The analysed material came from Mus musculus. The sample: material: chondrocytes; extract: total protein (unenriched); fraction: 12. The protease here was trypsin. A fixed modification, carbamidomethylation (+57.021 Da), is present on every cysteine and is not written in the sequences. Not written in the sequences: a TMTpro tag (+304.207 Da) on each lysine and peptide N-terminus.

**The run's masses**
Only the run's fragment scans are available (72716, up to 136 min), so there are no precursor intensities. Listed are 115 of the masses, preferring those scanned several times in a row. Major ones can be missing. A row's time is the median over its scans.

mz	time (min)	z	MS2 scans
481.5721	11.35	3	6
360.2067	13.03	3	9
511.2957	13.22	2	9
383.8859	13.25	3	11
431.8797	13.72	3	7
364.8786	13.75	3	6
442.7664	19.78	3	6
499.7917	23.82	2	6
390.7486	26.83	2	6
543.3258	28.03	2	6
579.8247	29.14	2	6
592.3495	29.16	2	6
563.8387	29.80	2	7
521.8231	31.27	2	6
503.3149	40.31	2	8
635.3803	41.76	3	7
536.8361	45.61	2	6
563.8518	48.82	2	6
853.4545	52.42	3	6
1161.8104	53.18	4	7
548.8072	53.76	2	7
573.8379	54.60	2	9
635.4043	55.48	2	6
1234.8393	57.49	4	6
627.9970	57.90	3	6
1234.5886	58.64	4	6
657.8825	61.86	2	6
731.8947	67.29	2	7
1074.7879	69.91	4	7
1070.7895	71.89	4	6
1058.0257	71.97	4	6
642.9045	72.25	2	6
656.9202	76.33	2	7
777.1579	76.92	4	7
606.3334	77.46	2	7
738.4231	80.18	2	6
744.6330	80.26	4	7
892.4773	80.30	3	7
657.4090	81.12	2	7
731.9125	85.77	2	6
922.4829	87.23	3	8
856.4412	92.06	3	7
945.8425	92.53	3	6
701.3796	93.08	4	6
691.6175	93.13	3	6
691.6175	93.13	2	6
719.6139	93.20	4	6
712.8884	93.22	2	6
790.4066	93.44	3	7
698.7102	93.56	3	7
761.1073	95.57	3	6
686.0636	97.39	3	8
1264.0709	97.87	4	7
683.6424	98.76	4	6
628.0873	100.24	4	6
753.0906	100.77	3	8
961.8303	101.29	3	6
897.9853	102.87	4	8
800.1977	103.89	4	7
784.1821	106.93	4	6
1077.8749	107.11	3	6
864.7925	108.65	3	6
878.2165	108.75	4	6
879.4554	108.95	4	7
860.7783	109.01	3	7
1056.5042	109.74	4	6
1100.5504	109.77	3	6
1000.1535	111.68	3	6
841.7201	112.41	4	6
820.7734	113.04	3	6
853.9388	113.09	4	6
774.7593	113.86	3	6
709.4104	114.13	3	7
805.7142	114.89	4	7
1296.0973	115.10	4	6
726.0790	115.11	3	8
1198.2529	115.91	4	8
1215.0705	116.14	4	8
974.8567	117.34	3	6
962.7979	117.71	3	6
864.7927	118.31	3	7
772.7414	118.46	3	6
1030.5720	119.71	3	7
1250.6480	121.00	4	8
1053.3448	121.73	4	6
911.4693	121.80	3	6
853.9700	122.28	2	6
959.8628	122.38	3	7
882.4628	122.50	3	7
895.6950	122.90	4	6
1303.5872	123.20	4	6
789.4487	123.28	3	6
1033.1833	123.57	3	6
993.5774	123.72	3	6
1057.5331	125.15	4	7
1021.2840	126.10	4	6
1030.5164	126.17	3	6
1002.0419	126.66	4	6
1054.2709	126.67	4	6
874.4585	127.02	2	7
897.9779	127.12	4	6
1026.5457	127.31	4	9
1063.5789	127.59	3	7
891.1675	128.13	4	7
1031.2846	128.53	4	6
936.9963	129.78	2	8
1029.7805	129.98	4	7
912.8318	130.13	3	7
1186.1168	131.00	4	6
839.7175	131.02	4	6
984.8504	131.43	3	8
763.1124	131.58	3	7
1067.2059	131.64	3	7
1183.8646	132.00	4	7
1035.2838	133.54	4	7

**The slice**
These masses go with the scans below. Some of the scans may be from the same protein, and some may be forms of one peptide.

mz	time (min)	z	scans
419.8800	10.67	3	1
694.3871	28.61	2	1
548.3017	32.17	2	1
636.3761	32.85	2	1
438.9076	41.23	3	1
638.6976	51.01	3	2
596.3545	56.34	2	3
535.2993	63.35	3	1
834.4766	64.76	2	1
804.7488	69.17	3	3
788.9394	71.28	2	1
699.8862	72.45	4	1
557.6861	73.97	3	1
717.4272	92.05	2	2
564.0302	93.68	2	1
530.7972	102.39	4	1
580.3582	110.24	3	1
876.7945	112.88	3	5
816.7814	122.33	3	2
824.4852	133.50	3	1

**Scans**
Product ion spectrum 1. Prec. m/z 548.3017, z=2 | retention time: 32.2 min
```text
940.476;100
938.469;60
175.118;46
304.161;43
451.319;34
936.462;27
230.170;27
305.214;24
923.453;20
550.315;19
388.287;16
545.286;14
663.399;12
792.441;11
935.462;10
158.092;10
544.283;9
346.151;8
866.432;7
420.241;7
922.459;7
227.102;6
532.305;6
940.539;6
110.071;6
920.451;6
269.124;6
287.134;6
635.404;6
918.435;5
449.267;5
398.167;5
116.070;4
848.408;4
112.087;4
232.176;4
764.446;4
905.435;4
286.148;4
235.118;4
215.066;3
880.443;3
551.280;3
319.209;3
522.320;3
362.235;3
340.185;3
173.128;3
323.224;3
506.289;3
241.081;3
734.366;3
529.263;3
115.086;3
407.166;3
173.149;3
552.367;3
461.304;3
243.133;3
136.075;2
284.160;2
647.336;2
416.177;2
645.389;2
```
Plausible peptides:
  GSTLEER (prob. 99%)
Source protein: Collagen alpha-1(XII) chain (Col12a1, Q60847)
Ion assignments:
112.087  immonium R-17
158.092  y1-17
175.118  y1
286.148  y2-18
287.134  y2-17
304.161  y2
305.214  cleaved tag
362.235  b1
416.177  y3-17
449.267  b2
522.320  a3
529.263  y4-17
532.305  b3-18
550.315  b3
635.404  a4
645.389  b4-18
647.336  y5
663.399  b4
734.366  y6
764.446  a5
792.441  b5

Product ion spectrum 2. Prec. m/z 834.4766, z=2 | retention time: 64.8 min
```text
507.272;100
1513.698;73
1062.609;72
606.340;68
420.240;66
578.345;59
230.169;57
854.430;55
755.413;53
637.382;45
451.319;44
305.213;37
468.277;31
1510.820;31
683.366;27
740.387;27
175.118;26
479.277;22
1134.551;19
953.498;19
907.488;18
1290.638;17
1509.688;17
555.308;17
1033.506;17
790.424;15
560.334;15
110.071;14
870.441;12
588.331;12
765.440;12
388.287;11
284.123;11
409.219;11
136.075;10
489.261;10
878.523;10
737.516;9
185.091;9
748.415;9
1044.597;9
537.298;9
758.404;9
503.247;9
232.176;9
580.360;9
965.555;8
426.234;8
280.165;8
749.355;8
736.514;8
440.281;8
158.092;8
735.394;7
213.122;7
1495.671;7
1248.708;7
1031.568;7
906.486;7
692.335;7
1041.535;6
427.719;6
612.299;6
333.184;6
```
Plausible peptides:
  DSVPSLQGEK (prob. 99%)
Source protein: Protein max (Max, P28574)
Ion assignments:
185.091  internal PS
305.213  cleaved tag
420.240  b1
426.234  internal PSLQ
451.319  y1
479.277  a2
489.261  b2-18
507.272  b2
578.345  a3
580.360  y2
588.331  b3-18
606.340  b3
612.299  internal PSLQGE
637.382  y3
748.415  y4-17
765.440  y4
790.424  b5
878.523  y5
965.555  y6
1031.568  b7
1044.597  y7-18
1062.609  y7
1248.708  y9
Likely also present: SQTNWGPGESFR, 2+, precursor 835.42. Ions: y1 175.118, y3 409.219, y6 692.335, b4 735.394, y7 749.355

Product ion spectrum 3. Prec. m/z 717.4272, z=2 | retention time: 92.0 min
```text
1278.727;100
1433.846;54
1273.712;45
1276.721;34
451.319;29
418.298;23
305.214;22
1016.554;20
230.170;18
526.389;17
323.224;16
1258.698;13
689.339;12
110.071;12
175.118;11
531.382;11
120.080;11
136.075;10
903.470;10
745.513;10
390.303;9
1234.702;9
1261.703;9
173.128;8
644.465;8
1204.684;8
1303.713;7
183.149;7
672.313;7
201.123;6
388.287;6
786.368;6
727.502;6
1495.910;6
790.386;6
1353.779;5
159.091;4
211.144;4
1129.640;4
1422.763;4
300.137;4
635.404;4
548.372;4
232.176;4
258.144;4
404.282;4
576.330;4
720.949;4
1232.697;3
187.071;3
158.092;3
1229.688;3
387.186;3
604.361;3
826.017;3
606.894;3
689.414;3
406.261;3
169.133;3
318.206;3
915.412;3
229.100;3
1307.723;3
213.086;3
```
Plausible peptides:
  ILLTPMAAGSR (prob. 99%)
Source protein: Collagen alpha-1(XII) chain (Col12a1, Q60847)
Ion assignments:
158.092  y1-17
175.118  y1
300.137  internal PMA
305.214  cleaved tag
387.186  y8-17^2
390.303  a1
418.298  b1
531.382  b2
644.465  b3
672.313  y7-17
689.339  y7
727.502  b4-18
745.513  b4
790.386  y8
903.470  y9
1016.554  y10
1433.846  parent

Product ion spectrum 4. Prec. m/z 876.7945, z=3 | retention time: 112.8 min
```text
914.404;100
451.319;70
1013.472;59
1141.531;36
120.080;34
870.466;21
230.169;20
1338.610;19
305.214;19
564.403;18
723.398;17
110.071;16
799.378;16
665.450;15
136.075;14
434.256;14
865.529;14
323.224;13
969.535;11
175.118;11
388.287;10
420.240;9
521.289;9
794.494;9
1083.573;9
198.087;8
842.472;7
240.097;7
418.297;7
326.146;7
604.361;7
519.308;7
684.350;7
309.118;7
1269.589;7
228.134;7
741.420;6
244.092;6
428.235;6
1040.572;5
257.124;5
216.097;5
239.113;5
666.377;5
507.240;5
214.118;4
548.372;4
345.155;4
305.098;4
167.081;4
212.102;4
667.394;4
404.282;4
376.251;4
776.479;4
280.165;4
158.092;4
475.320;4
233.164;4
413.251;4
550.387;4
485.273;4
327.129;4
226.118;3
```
Plausible peptides:
  ESYDDVQQSFFLAETLK (prob. 99%)
Source protein: Mannosyl-oligosaccharide 1,2-alpha-mannosidase IA (Man1a1, P45700)
Ion assignments:
120.080  immonium F
136.075  immonium Y
198.087  internal QS-18
216.097  internal QS
228.134  internal VQ
257.124  internal QQ
305.214  cleaved tag
434.256  b1
451.319  y1
521.289  b2
564.403  y2
665.450  y3
684.350  b3
776.479  y4-18
794.494  y4
799.378  b4
865.529  y5
914.404  b5
1013.472  b6
1141.531  b7
1269.589  b8
1338.610  b9-18

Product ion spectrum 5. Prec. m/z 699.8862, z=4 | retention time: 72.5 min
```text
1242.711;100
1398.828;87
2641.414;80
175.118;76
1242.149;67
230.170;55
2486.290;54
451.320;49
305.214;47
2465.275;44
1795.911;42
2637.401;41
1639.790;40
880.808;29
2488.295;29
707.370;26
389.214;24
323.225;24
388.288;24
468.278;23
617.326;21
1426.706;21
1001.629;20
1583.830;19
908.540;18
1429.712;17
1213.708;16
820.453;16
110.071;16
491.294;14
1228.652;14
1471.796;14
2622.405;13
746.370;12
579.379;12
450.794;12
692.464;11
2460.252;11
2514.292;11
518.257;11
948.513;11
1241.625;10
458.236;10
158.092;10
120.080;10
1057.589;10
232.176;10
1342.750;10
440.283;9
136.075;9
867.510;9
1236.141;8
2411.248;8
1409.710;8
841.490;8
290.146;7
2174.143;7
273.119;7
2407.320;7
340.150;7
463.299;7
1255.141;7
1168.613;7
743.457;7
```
Plausible peptides:
  YKTPDEEFKEVEVDR (prob. 99%)
Source protein: Collagen alpha-1(XII) chain (Col12a1, Q60847)
Ion assignments:
120.080  immonium F
136.075  immonium Y
158.092  y1-17
175.118  y1
273.119  y2-17
290.146  y2
305.214  cleaved tag
389.214  y3
440.283  a1
450.794  b2^2
468.278  b1
518.257  y4
617.326  y5
746.370  y6
1001.629  b3
1213.708  b5
1342.750  b6
1471.796  b7
1583.830  y10
1795.911  y12
2622.405  b14

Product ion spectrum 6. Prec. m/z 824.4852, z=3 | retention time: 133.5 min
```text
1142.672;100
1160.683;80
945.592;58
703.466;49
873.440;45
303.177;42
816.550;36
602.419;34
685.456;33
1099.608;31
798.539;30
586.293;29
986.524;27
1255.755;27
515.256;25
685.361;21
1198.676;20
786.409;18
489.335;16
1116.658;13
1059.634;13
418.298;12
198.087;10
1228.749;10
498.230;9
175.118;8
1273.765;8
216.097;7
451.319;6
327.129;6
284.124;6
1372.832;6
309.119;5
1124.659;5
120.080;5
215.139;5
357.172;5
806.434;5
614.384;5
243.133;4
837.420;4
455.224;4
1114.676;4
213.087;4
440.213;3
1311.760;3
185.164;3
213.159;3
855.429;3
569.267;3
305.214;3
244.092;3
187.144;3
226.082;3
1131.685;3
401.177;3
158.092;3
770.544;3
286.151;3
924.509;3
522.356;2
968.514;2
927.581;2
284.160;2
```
Plausible peptides:
  IAITLENTLVILSTVAPDAGR (prob. 99%)
Source protein: Protein sidekick-2 (Sdk2, Q6V4S5)
Ion assignments:
158.092  y1-17
175.118  y1
185.164  internal LV-28
187.144  internal IT-28
198.087  internal NT-18
213.087  internal PD
213.159  internal LV
215.139  internal IT
216.097  internal NT
226.082  internal EN-18
243.133  internal LE
244.092  internal EN
284.124  internal APD
286.151  y3-17
303.177  y3
305.214  cleaved tag
401.177  y4-17
418.298  b1
489.335  b2
498.230  y5-17
515.256  y5
569.267  y6-17
586.293  y6
602.419  b3
685.361  y7
685.456  b4-18
703.466  b4
786.409  y8
798.539  b5-18
816.550  b5
855.429  y9-18
873.440  y9
927.581  b6-18
945.592  b6
968.514  y10-18
986.524  y10
1059.634  b7
1099.608  y11
1142.672  b8-18
1160.683  b8
1198.676  y12
1255.755  b9-18
1273.765  b9
1311.760  y13
1372.832  b10

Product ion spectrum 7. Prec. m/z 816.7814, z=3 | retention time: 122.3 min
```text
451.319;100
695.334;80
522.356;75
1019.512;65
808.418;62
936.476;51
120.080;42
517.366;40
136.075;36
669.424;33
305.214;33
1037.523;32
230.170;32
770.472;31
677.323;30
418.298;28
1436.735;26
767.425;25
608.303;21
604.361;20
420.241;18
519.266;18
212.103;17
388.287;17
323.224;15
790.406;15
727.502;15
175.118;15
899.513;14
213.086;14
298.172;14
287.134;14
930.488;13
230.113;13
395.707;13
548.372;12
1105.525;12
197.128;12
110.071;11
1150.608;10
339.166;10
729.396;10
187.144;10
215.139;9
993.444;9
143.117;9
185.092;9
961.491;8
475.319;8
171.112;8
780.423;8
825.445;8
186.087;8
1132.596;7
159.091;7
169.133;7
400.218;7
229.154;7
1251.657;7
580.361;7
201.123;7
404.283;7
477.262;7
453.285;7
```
Plausible peptides:
  DGMSLQTLTQGLETFAK (prob. 99%)
Source protein: Magnesium-dependent phosphatase 1 (Mdp1, Q9D967)
Ion assignments:
120.080  immonium F
143.117  internal GL-28
171.112  internal GL
186.087  internal QG
187.144  internal TL-28
197.128  internal TL-18
201.123  internal SL
212.103  internal QT-18
215.139  internal TL
230.113  internal QT
287.134  internal TQG
305.214  cleaved tag
400.218  internal LTQG
420.241  b1
451.319  y1
477.262  b2
522.356  y2
608.303  b3
669.424  y3
677.323  b4-18
695.334  b4
770.472  y4
780.423  a5
790.406  b5-18
808.418  b5
899.513  y5
936.476  b6
1019.512  b7-18
1037.523  b7
1132.596  b8-18
1150.608  b8
1251.657  b9
1436.735  b11

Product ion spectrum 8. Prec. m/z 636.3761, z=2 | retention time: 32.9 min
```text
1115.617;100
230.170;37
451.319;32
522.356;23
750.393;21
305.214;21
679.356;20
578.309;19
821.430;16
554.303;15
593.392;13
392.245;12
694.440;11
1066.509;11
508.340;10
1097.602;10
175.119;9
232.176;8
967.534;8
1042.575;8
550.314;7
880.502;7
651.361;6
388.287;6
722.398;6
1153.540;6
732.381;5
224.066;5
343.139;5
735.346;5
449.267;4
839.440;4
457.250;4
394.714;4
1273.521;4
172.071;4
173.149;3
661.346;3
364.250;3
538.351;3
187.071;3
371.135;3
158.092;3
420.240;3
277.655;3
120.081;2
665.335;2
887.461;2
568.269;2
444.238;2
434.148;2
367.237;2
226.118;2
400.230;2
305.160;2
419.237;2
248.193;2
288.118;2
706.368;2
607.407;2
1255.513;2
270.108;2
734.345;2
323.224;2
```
Plausible peptides:
  SGETAAK (prob. 99%)
Source protein: Small ribosomal subunit protein mS39 (Ptcd3, Q14C51)
Ion assignments:
270.108  internal GET-18
288.118  internal GET
305.214  cleaved tag
364.250  a1
392.245  b1
449.267  b2
451.319  y1
522.356  y2
550.314  a3
578.309  b3
593.392  y3
651.361  a4
661.346  b4-18
679.356  b4
694.440  y4
722.398  a5
732.381  b5-18
750.393  b5
821.430  b6
880.502  y6

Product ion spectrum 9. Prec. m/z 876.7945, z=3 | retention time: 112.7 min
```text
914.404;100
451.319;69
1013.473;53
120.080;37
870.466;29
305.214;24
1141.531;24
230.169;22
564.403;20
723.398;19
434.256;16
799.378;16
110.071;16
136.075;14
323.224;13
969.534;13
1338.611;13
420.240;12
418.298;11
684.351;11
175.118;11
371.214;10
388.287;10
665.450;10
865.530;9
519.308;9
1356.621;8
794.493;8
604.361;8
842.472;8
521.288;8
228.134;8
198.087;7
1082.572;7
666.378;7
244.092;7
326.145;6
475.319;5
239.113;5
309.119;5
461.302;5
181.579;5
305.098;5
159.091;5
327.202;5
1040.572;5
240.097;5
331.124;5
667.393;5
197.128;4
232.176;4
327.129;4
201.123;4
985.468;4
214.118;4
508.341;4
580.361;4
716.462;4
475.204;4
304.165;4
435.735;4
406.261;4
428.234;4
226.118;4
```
Same precursor as scan 4 and at about the same time. Recurring here: that scan's b5, b6, b7, y1, y2, y3, y4 and y5.
Plausible peptides:
  ESYDDVQQSFFLAETLK (prob. 99%)
Source protein: Mannosyl-oligosaccharide 1,2-alpha-mannosidase IA (Man1a1, P45700)
Ion assignments:
120.080  immonium F
136.075  immonium Y
228.134  internal VQ
305.214  cleaved tag
406.261  a1
434.256  b1
451.319  y1
521.288  b2
564.403  y2
665.450  y3
684.351  b3
794.493  y4
799.378  b4
865.530  y5
914.404  b5
1013.473  b6
1141.531  b7
1338.611  b9-18
1356.621  b9

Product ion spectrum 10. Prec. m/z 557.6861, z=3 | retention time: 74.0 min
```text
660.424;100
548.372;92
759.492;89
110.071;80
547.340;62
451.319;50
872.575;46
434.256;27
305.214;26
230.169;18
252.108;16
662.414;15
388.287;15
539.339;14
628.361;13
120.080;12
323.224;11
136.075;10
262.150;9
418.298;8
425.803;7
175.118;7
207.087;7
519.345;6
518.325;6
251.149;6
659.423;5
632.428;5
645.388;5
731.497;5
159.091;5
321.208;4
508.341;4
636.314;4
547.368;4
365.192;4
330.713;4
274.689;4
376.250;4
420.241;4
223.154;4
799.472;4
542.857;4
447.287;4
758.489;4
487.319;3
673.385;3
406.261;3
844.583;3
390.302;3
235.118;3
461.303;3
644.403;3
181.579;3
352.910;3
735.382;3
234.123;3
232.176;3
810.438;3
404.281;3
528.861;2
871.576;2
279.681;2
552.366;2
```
Plausible peptides:
  EIIVLHNPK (prob. 99%)
Source protein: Triacylglycerol hydrolase DDHD2 (Ddhd2, Q80Y98)
Ion assignments:
110.071  immonium H
223.154  internal LH-28
251.149  internal LH
252.108  internal HN
274.689  y2^2
305.214  cleaved tag
365.192  internal LHN
406.261  a1
434.256  b1
451.319  y1
519.345  a2
547.340  b2
548.372  y2
632.428  a3
644.403  y3-18
645.388  y3-17
660.424  b3
662.414  y3
731.497  a4
759.492  b4
799.472  y4
844.583  a5
872.575  b5

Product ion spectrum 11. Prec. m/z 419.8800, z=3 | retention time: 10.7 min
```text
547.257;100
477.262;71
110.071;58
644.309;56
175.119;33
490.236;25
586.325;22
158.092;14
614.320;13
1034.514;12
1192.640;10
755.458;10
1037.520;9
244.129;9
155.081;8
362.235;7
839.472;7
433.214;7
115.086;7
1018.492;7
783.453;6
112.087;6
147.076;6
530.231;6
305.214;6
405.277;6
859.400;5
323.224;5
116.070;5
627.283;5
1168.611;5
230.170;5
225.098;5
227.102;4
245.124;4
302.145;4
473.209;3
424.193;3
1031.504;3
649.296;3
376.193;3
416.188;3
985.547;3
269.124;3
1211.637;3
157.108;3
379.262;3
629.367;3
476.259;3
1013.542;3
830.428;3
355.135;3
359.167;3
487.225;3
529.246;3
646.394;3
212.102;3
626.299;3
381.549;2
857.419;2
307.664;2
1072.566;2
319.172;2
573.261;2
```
Plausible peptides:
  GDHPGGGGGSR (prob. 99%)
Source protein: Zinc finger protein 318 (Znf318, Q99PP2)
Ion assignments:
110.071  immonium H
112.087  immonium R-17
155.081  internal PG
157.108  y1-18
158.092  y1-17
175.119  y1
212.102  internal PGG
245.124  y2-17
269.124  internal PGGG
302.145  y3-17
305.214  cleaved tag
307.664  b3^2
319.172  y3
359.167  y4-17
362.235  b1
376.193  y4
416.188  y5-17
433.214  y5
473.209  y6-17
477.262  b2
490.236  y6
529.246  y7-18
530.231  y7-17
547.257  y7
586.325  a3
614.320  b3
626.299  y8-18
627.283  y8-17
644.309  y8

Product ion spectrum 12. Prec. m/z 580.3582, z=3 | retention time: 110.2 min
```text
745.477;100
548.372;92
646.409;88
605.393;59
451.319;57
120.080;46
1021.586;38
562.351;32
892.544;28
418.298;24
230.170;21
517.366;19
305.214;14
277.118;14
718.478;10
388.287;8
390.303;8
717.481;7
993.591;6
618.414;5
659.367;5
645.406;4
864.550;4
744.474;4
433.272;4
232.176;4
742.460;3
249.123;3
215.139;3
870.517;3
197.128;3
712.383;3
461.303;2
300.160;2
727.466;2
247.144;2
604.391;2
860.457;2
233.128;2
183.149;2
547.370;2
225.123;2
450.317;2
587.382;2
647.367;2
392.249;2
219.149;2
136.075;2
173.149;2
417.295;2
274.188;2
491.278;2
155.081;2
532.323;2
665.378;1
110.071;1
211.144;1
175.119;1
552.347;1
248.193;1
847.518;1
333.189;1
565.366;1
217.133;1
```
Plausible peptides:
  IVEVFEIGPK (prob. 99%)
Source protein: Collagen alpha-1(XII) chain (Col12a1, Q60847)
Ion assignments:
120.080  immonium F
155.081  internal GP
219.149  internal VF-28
247.144  internal VF
249.123  internal FE-28
277.118  internal FE
305.214  cleaved tag
390.303  a1
418.298  b1
451.319  y1
517.366  b2
548.372  y2
587.382  y3-18
605.393  y3
618.414  a3
646.409  b3
717.481  a4
718.478  y4
727.466  b4-18
745.477  b4
847.518  y5
864.550  a5
892.544  b5
993.591  a6
1021.586  b6

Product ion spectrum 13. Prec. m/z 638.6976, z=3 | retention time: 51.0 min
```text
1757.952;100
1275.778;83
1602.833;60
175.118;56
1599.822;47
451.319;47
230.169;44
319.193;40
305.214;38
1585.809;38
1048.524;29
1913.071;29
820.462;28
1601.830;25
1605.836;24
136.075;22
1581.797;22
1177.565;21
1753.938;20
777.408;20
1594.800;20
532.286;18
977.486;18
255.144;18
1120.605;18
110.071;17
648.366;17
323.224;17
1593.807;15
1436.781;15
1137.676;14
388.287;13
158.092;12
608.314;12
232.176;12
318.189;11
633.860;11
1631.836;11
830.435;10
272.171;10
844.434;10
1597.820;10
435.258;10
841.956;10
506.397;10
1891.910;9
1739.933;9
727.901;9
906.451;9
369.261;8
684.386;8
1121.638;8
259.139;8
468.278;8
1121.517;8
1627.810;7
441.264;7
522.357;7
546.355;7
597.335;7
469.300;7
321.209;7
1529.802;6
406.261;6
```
Plausible peptides:
  KEAAEETSALTR (prob. 99%)
Source protein: F-box only protein 4 (Fbxo4, Q8CHQ0)
Ion assignments:
158.092  y1-17
175.118  y1
259.139  y2-17
305.214  cleaved tag
369.261  b1^2
469.300  b3^2
633.860  b6^2
648.366  y6
684.386  b7^2
727.901  b8^2
777.408  y7
906.451  y8
977.486  y9
1048.524  y10
1137.676  b5
1177.565  y11
1436.781  b8-18

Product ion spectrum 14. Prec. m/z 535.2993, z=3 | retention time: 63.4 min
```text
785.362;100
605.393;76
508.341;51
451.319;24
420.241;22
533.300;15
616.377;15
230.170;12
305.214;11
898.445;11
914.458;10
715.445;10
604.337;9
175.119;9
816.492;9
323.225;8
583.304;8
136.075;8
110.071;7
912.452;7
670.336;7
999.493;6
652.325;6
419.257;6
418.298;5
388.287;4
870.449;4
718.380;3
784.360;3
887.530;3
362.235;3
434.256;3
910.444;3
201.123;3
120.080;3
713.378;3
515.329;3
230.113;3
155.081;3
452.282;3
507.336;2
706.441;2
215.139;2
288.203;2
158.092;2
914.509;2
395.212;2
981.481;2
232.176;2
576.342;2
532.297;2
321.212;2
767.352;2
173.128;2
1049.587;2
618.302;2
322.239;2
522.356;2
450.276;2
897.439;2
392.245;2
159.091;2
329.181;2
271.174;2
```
Plausible peptides:
  DYSDITPGK (prob. 99%)
Source protein: General transcription factor IIE subunit 2 (Gtf2e2, Q9D902)
Ion assignments:
136.075  immonium Y
155.081  internal PG
215.139  internal IT
305.214  cleaved tag
392.245  a1
420.241  b1
451.319  y1
508.341  y2
583.304  b2
605.393  y3
652.325  b3-18
670.336  b3
706.441  y4
767.352  b4-18
785.362  b4
870.449  a5
898.445  b5
981.481  b6-18
999.493  b6

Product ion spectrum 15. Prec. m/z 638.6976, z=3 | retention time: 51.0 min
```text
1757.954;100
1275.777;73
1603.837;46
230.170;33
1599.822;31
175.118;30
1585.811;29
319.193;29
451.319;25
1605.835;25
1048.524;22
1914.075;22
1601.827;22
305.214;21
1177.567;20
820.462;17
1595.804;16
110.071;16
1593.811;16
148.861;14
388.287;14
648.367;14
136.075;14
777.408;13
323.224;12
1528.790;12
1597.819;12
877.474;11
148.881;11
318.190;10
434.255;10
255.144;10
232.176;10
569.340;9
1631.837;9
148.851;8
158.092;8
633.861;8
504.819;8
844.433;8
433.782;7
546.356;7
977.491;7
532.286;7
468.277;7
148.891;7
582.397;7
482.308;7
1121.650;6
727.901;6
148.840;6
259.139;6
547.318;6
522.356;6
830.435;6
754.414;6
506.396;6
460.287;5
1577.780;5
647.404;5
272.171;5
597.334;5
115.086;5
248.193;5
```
The same precursor as scan 13 and at about the same time. Recurring here: scan 13's b6^2, b8^2, y1, y6, y7, y9, y10 and y11.
Plausible peptides:
  KEAAEETSALTR (prob. 99%)
Source protein: F-box only protein 4 (Fbxo4, Q8CHQ0)
Ion assignments:
158.092  y1-17
175.118  y1
259.139  y2-17
305.214  cleaved tag
433.782  b2^2
460.287  y4
504.819  b4^2
547.318  y5
569.340  b5^2
633.861  b6^2
648.367  y6
727.901  b8^2
754.414  b9-18^2
777.408  y7
977.491  y9
1048.524  y10
1177.567  y11
1914.075  parent

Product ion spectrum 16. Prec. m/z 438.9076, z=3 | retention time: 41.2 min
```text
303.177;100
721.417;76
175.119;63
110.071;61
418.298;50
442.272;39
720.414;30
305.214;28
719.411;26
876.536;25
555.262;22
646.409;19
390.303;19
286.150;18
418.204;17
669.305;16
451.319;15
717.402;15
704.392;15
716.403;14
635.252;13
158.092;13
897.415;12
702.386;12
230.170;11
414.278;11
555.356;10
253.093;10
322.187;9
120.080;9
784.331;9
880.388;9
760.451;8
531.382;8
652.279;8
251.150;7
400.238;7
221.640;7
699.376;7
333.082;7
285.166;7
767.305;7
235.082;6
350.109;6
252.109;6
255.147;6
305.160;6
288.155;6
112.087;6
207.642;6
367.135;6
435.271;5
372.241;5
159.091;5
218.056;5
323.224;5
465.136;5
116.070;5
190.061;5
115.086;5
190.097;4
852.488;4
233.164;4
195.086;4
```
Plausible peptides:
  LLDNHDQR (prob. 99%)
Source protein: General transcription factor IIE subunit 2 (Gtf2e2, Q9D902)
Ion assignments:
110.071  immonium H
112.087  immonium R-17
158.092  y1-17
175.119  y1
252.109  internal NH
253.093  internal HD
285.166  y2-18
286.150  y2-17
303.177  y2
305.214  cleaved tag
367.135  internal DNH
390.303  a1
418.204  y3
418.298  b1
531.382  b2
555.262  y4
646.409  b3
652.279  y5-17
669.305  y5
760.451  b4
767.305  y6-17
784.331  y6
880.388  y7-17
897.415  y7

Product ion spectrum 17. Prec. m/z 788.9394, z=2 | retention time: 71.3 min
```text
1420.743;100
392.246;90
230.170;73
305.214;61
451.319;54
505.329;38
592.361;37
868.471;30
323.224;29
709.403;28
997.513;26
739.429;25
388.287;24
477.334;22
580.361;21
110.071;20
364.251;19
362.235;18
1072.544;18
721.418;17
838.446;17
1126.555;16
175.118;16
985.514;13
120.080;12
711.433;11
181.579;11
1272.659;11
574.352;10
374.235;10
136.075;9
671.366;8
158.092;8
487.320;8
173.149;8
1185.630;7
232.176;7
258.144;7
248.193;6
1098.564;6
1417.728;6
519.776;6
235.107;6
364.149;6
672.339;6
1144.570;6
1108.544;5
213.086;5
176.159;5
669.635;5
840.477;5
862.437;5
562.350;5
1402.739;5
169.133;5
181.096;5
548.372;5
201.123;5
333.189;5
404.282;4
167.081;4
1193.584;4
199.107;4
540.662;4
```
Plausible peptides:
  SISFEEEK (prob. 99%)
Source protein: Transmembrane 9 superfamily member 2 (Tm9sf2, P58021)
Ion assignments:
120.080  immonium F
201.123  internal IS
235.107  internal SF
305.214  cleaved tag
364.149  internal SFE
364.251  a1
392.246  b1
451.319  y1
477.334  a2
487.320  b2-18
505.329  b2
562.350  y2-18
574.352  b3-18
580.361  y2
592.361  b3
709.403  y3
711.433  a4
721.418  b4-18
739.429  b4
838.446  y4
840.477  a5
868.471  b5
985.514  y5
997.513  b6
1072.544  y6
1098.564  a7
1108.544  b7-18
1126.555  b7
1185.630  y7

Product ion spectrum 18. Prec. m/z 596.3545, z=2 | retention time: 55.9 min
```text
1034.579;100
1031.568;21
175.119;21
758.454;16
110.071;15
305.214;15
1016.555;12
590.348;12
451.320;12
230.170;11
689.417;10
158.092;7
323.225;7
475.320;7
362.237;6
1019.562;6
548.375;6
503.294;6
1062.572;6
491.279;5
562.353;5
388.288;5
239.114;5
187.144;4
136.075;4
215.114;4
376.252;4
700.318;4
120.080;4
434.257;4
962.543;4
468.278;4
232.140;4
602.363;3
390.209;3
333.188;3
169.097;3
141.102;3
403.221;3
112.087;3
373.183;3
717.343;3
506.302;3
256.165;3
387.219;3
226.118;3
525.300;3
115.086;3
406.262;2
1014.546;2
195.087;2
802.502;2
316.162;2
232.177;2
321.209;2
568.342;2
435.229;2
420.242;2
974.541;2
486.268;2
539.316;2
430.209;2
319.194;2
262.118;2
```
Plausible peptides:
  EGVVLGTGR (prob. 99%)
Source protein: Cell division cycle-associated protein 3 (Cdca3, Q99M54)
Ion assignments:
112.087  immonium R-17
158.092  y1-17
175.119  y1
215.114  y2-17
232.140  y2
256.165  internal GVV
305.214  cleaved tag
316.162  y3-17
333.188  y3
373.183  y4-17
390.209  y4
406.262  a1
434.257  b1
486.268  y5-17
491.279  b2
503.294  y5
562.353  a3
590.348  b3
602.363  y6
689.417  b4
758.454  y8
802.502  b5

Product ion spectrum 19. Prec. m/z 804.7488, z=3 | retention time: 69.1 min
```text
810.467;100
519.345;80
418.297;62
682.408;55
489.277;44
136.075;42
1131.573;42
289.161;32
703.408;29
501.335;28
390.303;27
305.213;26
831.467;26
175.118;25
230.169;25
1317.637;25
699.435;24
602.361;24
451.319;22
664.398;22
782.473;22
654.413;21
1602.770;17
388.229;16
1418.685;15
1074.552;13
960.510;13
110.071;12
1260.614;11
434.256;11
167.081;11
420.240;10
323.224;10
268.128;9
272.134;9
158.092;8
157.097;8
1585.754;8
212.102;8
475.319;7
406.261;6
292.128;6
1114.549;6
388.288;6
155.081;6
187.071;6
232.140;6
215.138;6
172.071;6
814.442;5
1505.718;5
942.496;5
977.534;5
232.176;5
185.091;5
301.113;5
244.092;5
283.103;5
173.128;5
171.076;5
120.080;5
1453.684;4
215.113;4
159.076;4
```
Plausible peptides:
  ITYQPSTGEGNEQTITVGGR (prob. 99%)
Source protein: Collagen alpha-1(XII) chain (Col12a1, Q60847)
Ion assignments:
136.075  immonium Y
157.097  internal VG
158.092  y1-17
159.076  internal TG
167.081  internal PS-18
172.071  internal GN
175.118  y1
185.091  internal PS
187.071  internal GE
215.113  y2-17
215.138  internal TI
232.140  y2
244.092  internal NE
272.134  y3-17
283.103  internal EGN-18
289.161  y3
292.128  internal YQ
301.113  internal EGN
305.213  cleaved tag
388.229  y4
390.303  a1
418.297  b1
489.277  y5
501.335  b2-18
519.345  b2
602.361  y6
654.413  a3
664.398  b3-18
682.408  b3
703.408  y7
782.473  a4
810.467  b4
814.442  y8-17
831.467  y8
942.496  y9-18
960.510  y9
1074.552  y10
1114.549  y11-17
1131.573  y11
1260.614  y12
1317.637  y13
1418.685  y14
1505.718  y15
1585.754  y16-17
1602.770  y16

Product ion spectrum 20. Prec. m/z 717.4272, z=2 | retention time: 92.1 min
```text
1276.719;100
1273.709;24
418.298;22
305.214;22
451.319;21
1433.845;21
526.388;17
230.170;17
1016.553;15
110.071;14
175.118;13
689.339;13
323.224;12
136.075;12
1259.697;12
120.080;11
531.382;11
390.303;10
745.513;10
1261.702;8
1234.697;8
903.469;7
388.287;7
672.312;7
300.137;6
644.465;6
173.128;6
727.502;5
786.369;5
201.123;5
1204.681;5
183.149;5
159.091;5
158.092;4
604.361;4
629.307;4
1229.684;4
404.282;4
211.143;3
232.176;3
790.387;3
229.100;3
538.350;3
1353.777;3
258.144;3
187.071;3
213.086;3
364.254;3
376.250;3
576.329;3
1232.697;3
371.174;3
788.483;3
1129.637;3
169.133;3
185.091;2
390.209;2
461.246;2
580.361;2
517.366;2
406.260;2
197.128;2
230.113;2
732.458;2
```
The same precursor as scan 3 and at about the same time. Shared peaks include scan 3's b2, b3, b4, y1, y7, y8, y9 and y10.
Plausible peptides:
  ILLTPMAAGSR (prob. 99%)
Source protein: Collagen alpha-1(XII) chain (Col12a1, Q60847)
Ion assignments:
158.092  y1-17
175.118  y1
300.137  internal PMA
305.214  cleaved tag
371.174  internal PMAA
390.209  y4
390.303  a1
418.298  b1
461.246  y5
531.382  b2
644.465  b3
672.312  y7-17
689.339  y7
727.502  b4-18
745.513  b4
790.387  y8
903.469  y9
1016.553  y10
1433.845  parent

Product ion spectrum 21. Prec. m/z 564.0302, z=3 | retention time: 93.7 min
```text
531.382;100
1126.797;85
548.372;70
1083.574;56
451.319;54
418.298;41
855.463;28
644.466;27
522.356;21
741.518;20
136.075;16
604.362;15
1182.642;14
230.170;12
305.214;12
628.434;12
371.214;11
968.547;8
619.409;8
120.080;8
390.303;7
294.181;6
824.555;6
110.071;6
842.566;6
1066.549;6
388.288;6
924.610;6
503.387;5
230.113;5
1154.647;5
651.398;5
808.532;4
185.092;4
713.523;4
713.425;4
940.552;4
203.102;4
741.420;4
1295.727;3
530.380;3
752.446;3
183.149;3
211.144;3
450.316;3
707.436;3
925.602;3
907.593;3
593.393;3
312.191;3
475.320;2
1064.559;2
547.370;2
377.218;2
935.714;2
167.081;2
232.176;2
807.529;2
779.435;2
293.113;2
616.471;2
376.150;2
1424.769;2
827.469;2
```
Plausible peptides:
  LIPLTTQAPK (prob. 99%)
Source protein: Collagen alpha-1(XII) chain (Col12a1, Q60847)
Ion assignments:
183.149  internal IP-28
185.092  internal TT-18
203.102  internal TT
211.144  internal IP
230.113  internal TQ
294.181  internal PLT-18
305.214  cleaved tag
312.191  internal PLT
390.303  a1
418.298  b1
451.319  y1
503.387  a2
531.382  b2
548.372  y2
619.409  y3
628.434  b3
713.523  a4
741.518  b4
824.555  b5-18
842.566  b5
925.602  b6-18

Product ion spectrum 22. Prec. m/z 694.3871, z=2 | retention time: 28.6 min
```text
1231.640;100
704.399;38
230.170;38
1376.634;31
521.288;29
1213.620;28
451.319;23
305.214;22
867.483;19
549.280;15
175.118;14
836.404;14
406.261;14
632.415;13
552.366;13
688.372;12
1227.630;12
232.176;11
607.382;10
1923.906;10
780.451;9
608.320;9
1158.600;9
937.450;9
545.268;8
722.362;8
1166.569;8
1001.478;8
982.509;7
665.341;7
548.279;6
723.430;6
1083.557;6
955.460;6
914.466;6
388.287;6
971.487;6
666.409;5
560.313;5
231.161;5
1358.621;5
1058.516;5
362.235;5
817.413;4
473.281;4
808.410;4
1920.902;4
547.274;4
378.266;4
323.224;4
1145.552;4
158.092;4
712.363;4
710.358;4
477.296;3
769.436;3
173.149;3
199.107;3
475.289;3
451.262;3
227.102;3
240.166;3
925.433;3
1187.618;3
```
Plausible peptides:
  TDSGGNTK (prob. 99%)
Source protein: Protein sidekick-2 (Sdk2, Q6V4S5)
Ion assignments:
305.214  cleaved tag
378.266  a1
406.261  b1
451.319  y1
521.288  b2
552.366  y2
608.320  b3
665.341  b4
666.409  y3
722.362  b5
723.430  y4
780.451  y5
808.410  a6
836.404  b6
867.483  y6
937.450  b7
982.509  y7

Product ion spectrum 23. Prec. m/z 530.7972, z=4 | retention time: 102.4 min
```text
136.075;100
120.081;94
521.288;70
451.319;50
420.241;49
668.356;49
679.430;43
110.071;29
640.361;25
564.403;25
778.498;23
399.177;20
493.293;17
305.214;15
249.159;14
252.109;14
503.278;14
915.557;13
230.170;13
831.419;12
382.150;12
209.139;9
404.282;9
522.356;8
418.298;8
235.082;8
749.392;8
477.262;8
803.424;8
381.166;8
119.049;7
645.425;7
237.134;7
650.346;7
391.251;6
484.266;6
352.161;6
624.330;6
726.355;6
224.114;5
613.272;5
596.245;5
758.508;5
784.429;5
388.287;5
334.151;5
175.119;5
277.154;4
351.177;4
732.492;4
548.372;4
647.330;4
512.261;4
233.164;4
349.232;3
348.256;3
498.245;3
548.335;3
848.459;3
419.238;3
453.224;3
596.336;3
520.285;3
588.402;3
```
Plausible peptides:
  DTFYIFNHVDIK (prob. 99%)
Source protein: Transmembrane 9 superfamily member 2 (Tm9sf2, P58021)
Ion assignments:
110.071  immonium H
120.081  immonium F
136.075  immonium Y
209.139  internal HV-28
224.114  internal NH-28
237.134  internal HV
249.159  internal YI-28
252.109  internal NH
277.154  internal YI
305.214  cleaved tag
351.177  internal NHV
352.161  internal HVD
399.177  internal FNH
420.241  b1
451.319  y1
493.293  a2
498.245  internal FNHV
503.278  b2-18
512.261  internal IFNH
521.288  b2
564.403  y2
640.361  a3
650.346  b3-18
668.356  b3
679.430  y3
778.498  y4
803.424  a4
831.419  b4
915.557  y5

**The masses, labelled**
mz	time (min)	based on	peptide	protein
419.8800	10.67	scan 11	GDHPGGGGGSR	Znf318
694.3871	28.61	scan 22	TDSGGNTK	Sdk2
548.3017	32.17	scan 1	GSTLEER	Col12a1
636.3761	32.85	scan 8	SGETAAK	Ptcd3
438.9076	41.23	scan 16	LLDNHDQR	Gtf2e2
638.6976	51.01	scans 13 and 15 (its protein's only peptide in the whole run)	KEAAEETSALTR	Fbxo4 (rests on one peptide)
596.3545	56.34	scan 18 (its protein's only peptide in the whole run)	EGVVLGTGR	Cdca3 (rests on one peptide)
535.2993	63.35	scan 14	DYSDITPGK	Gtf2e2
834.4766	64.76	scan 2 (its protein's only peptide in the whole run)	DSVPSLQGEK	Max (rests on one peptide)
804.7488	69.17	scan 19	ITYQPSTGEGNEQTITVGGR	Col12a1
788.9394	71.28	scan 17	SISFEEEK	Tm9sf2
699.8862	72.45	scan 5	YKTPDEEFKEVEVDR	Col12a1
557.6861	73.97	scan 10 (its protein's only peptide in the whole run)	EIIVLHNPK	Ddhd2 (rests on one peptide)
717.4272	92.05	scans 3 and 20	ILLTPMAAGSR	Col12a1
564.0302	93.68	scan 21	LIPLTTQAPK	Col12a1
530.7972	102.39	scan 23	DTFYIFNHVDIK	Tm9sf2
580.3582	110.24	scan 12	IVEVFEIGPK	Col12a1
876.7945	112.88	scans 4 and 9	ESYDDVQQSFFLAETLK	Man1a1
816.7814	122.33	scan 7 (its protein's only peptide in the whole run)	DGMSLQTLTQGLETFAK	Mdp1 (rests on one peptide)
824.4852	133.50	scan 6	IAITLENTLVILSTVAPDAGR	Sdk2

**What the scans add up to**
- Scans 1, 3, 5, 12, 19, 20 and 21: 6 peptides of Collagen alpha-1(XII) chain (Col12a1, Q60847). These scans cover residues 366-376, 899-905, 1225-1234, 1600-1614, 1746-1755 and 1787-1806 of its 3120 residues.
- Scans 6 and 22: 2 peptides of Protein sidekick-2 (Sdk2, Q6V4S5). These scans cover residues 164-184 and 1968-1975 of its 2176 residues.
- Scans 14 and 16: 2 peptides of General transcription factor IIE subunit 2 (Gtf2e2, Q9D902). These scans cover residues 155-162 and 284-292 of its 292 residues.
- Scans 17 and 23: 2 peptides of Transmembrane 9 superfamily member 2 (Tm9sf2, P58021). These scans cover residues 203-214 and 271-278 of its 662 residues.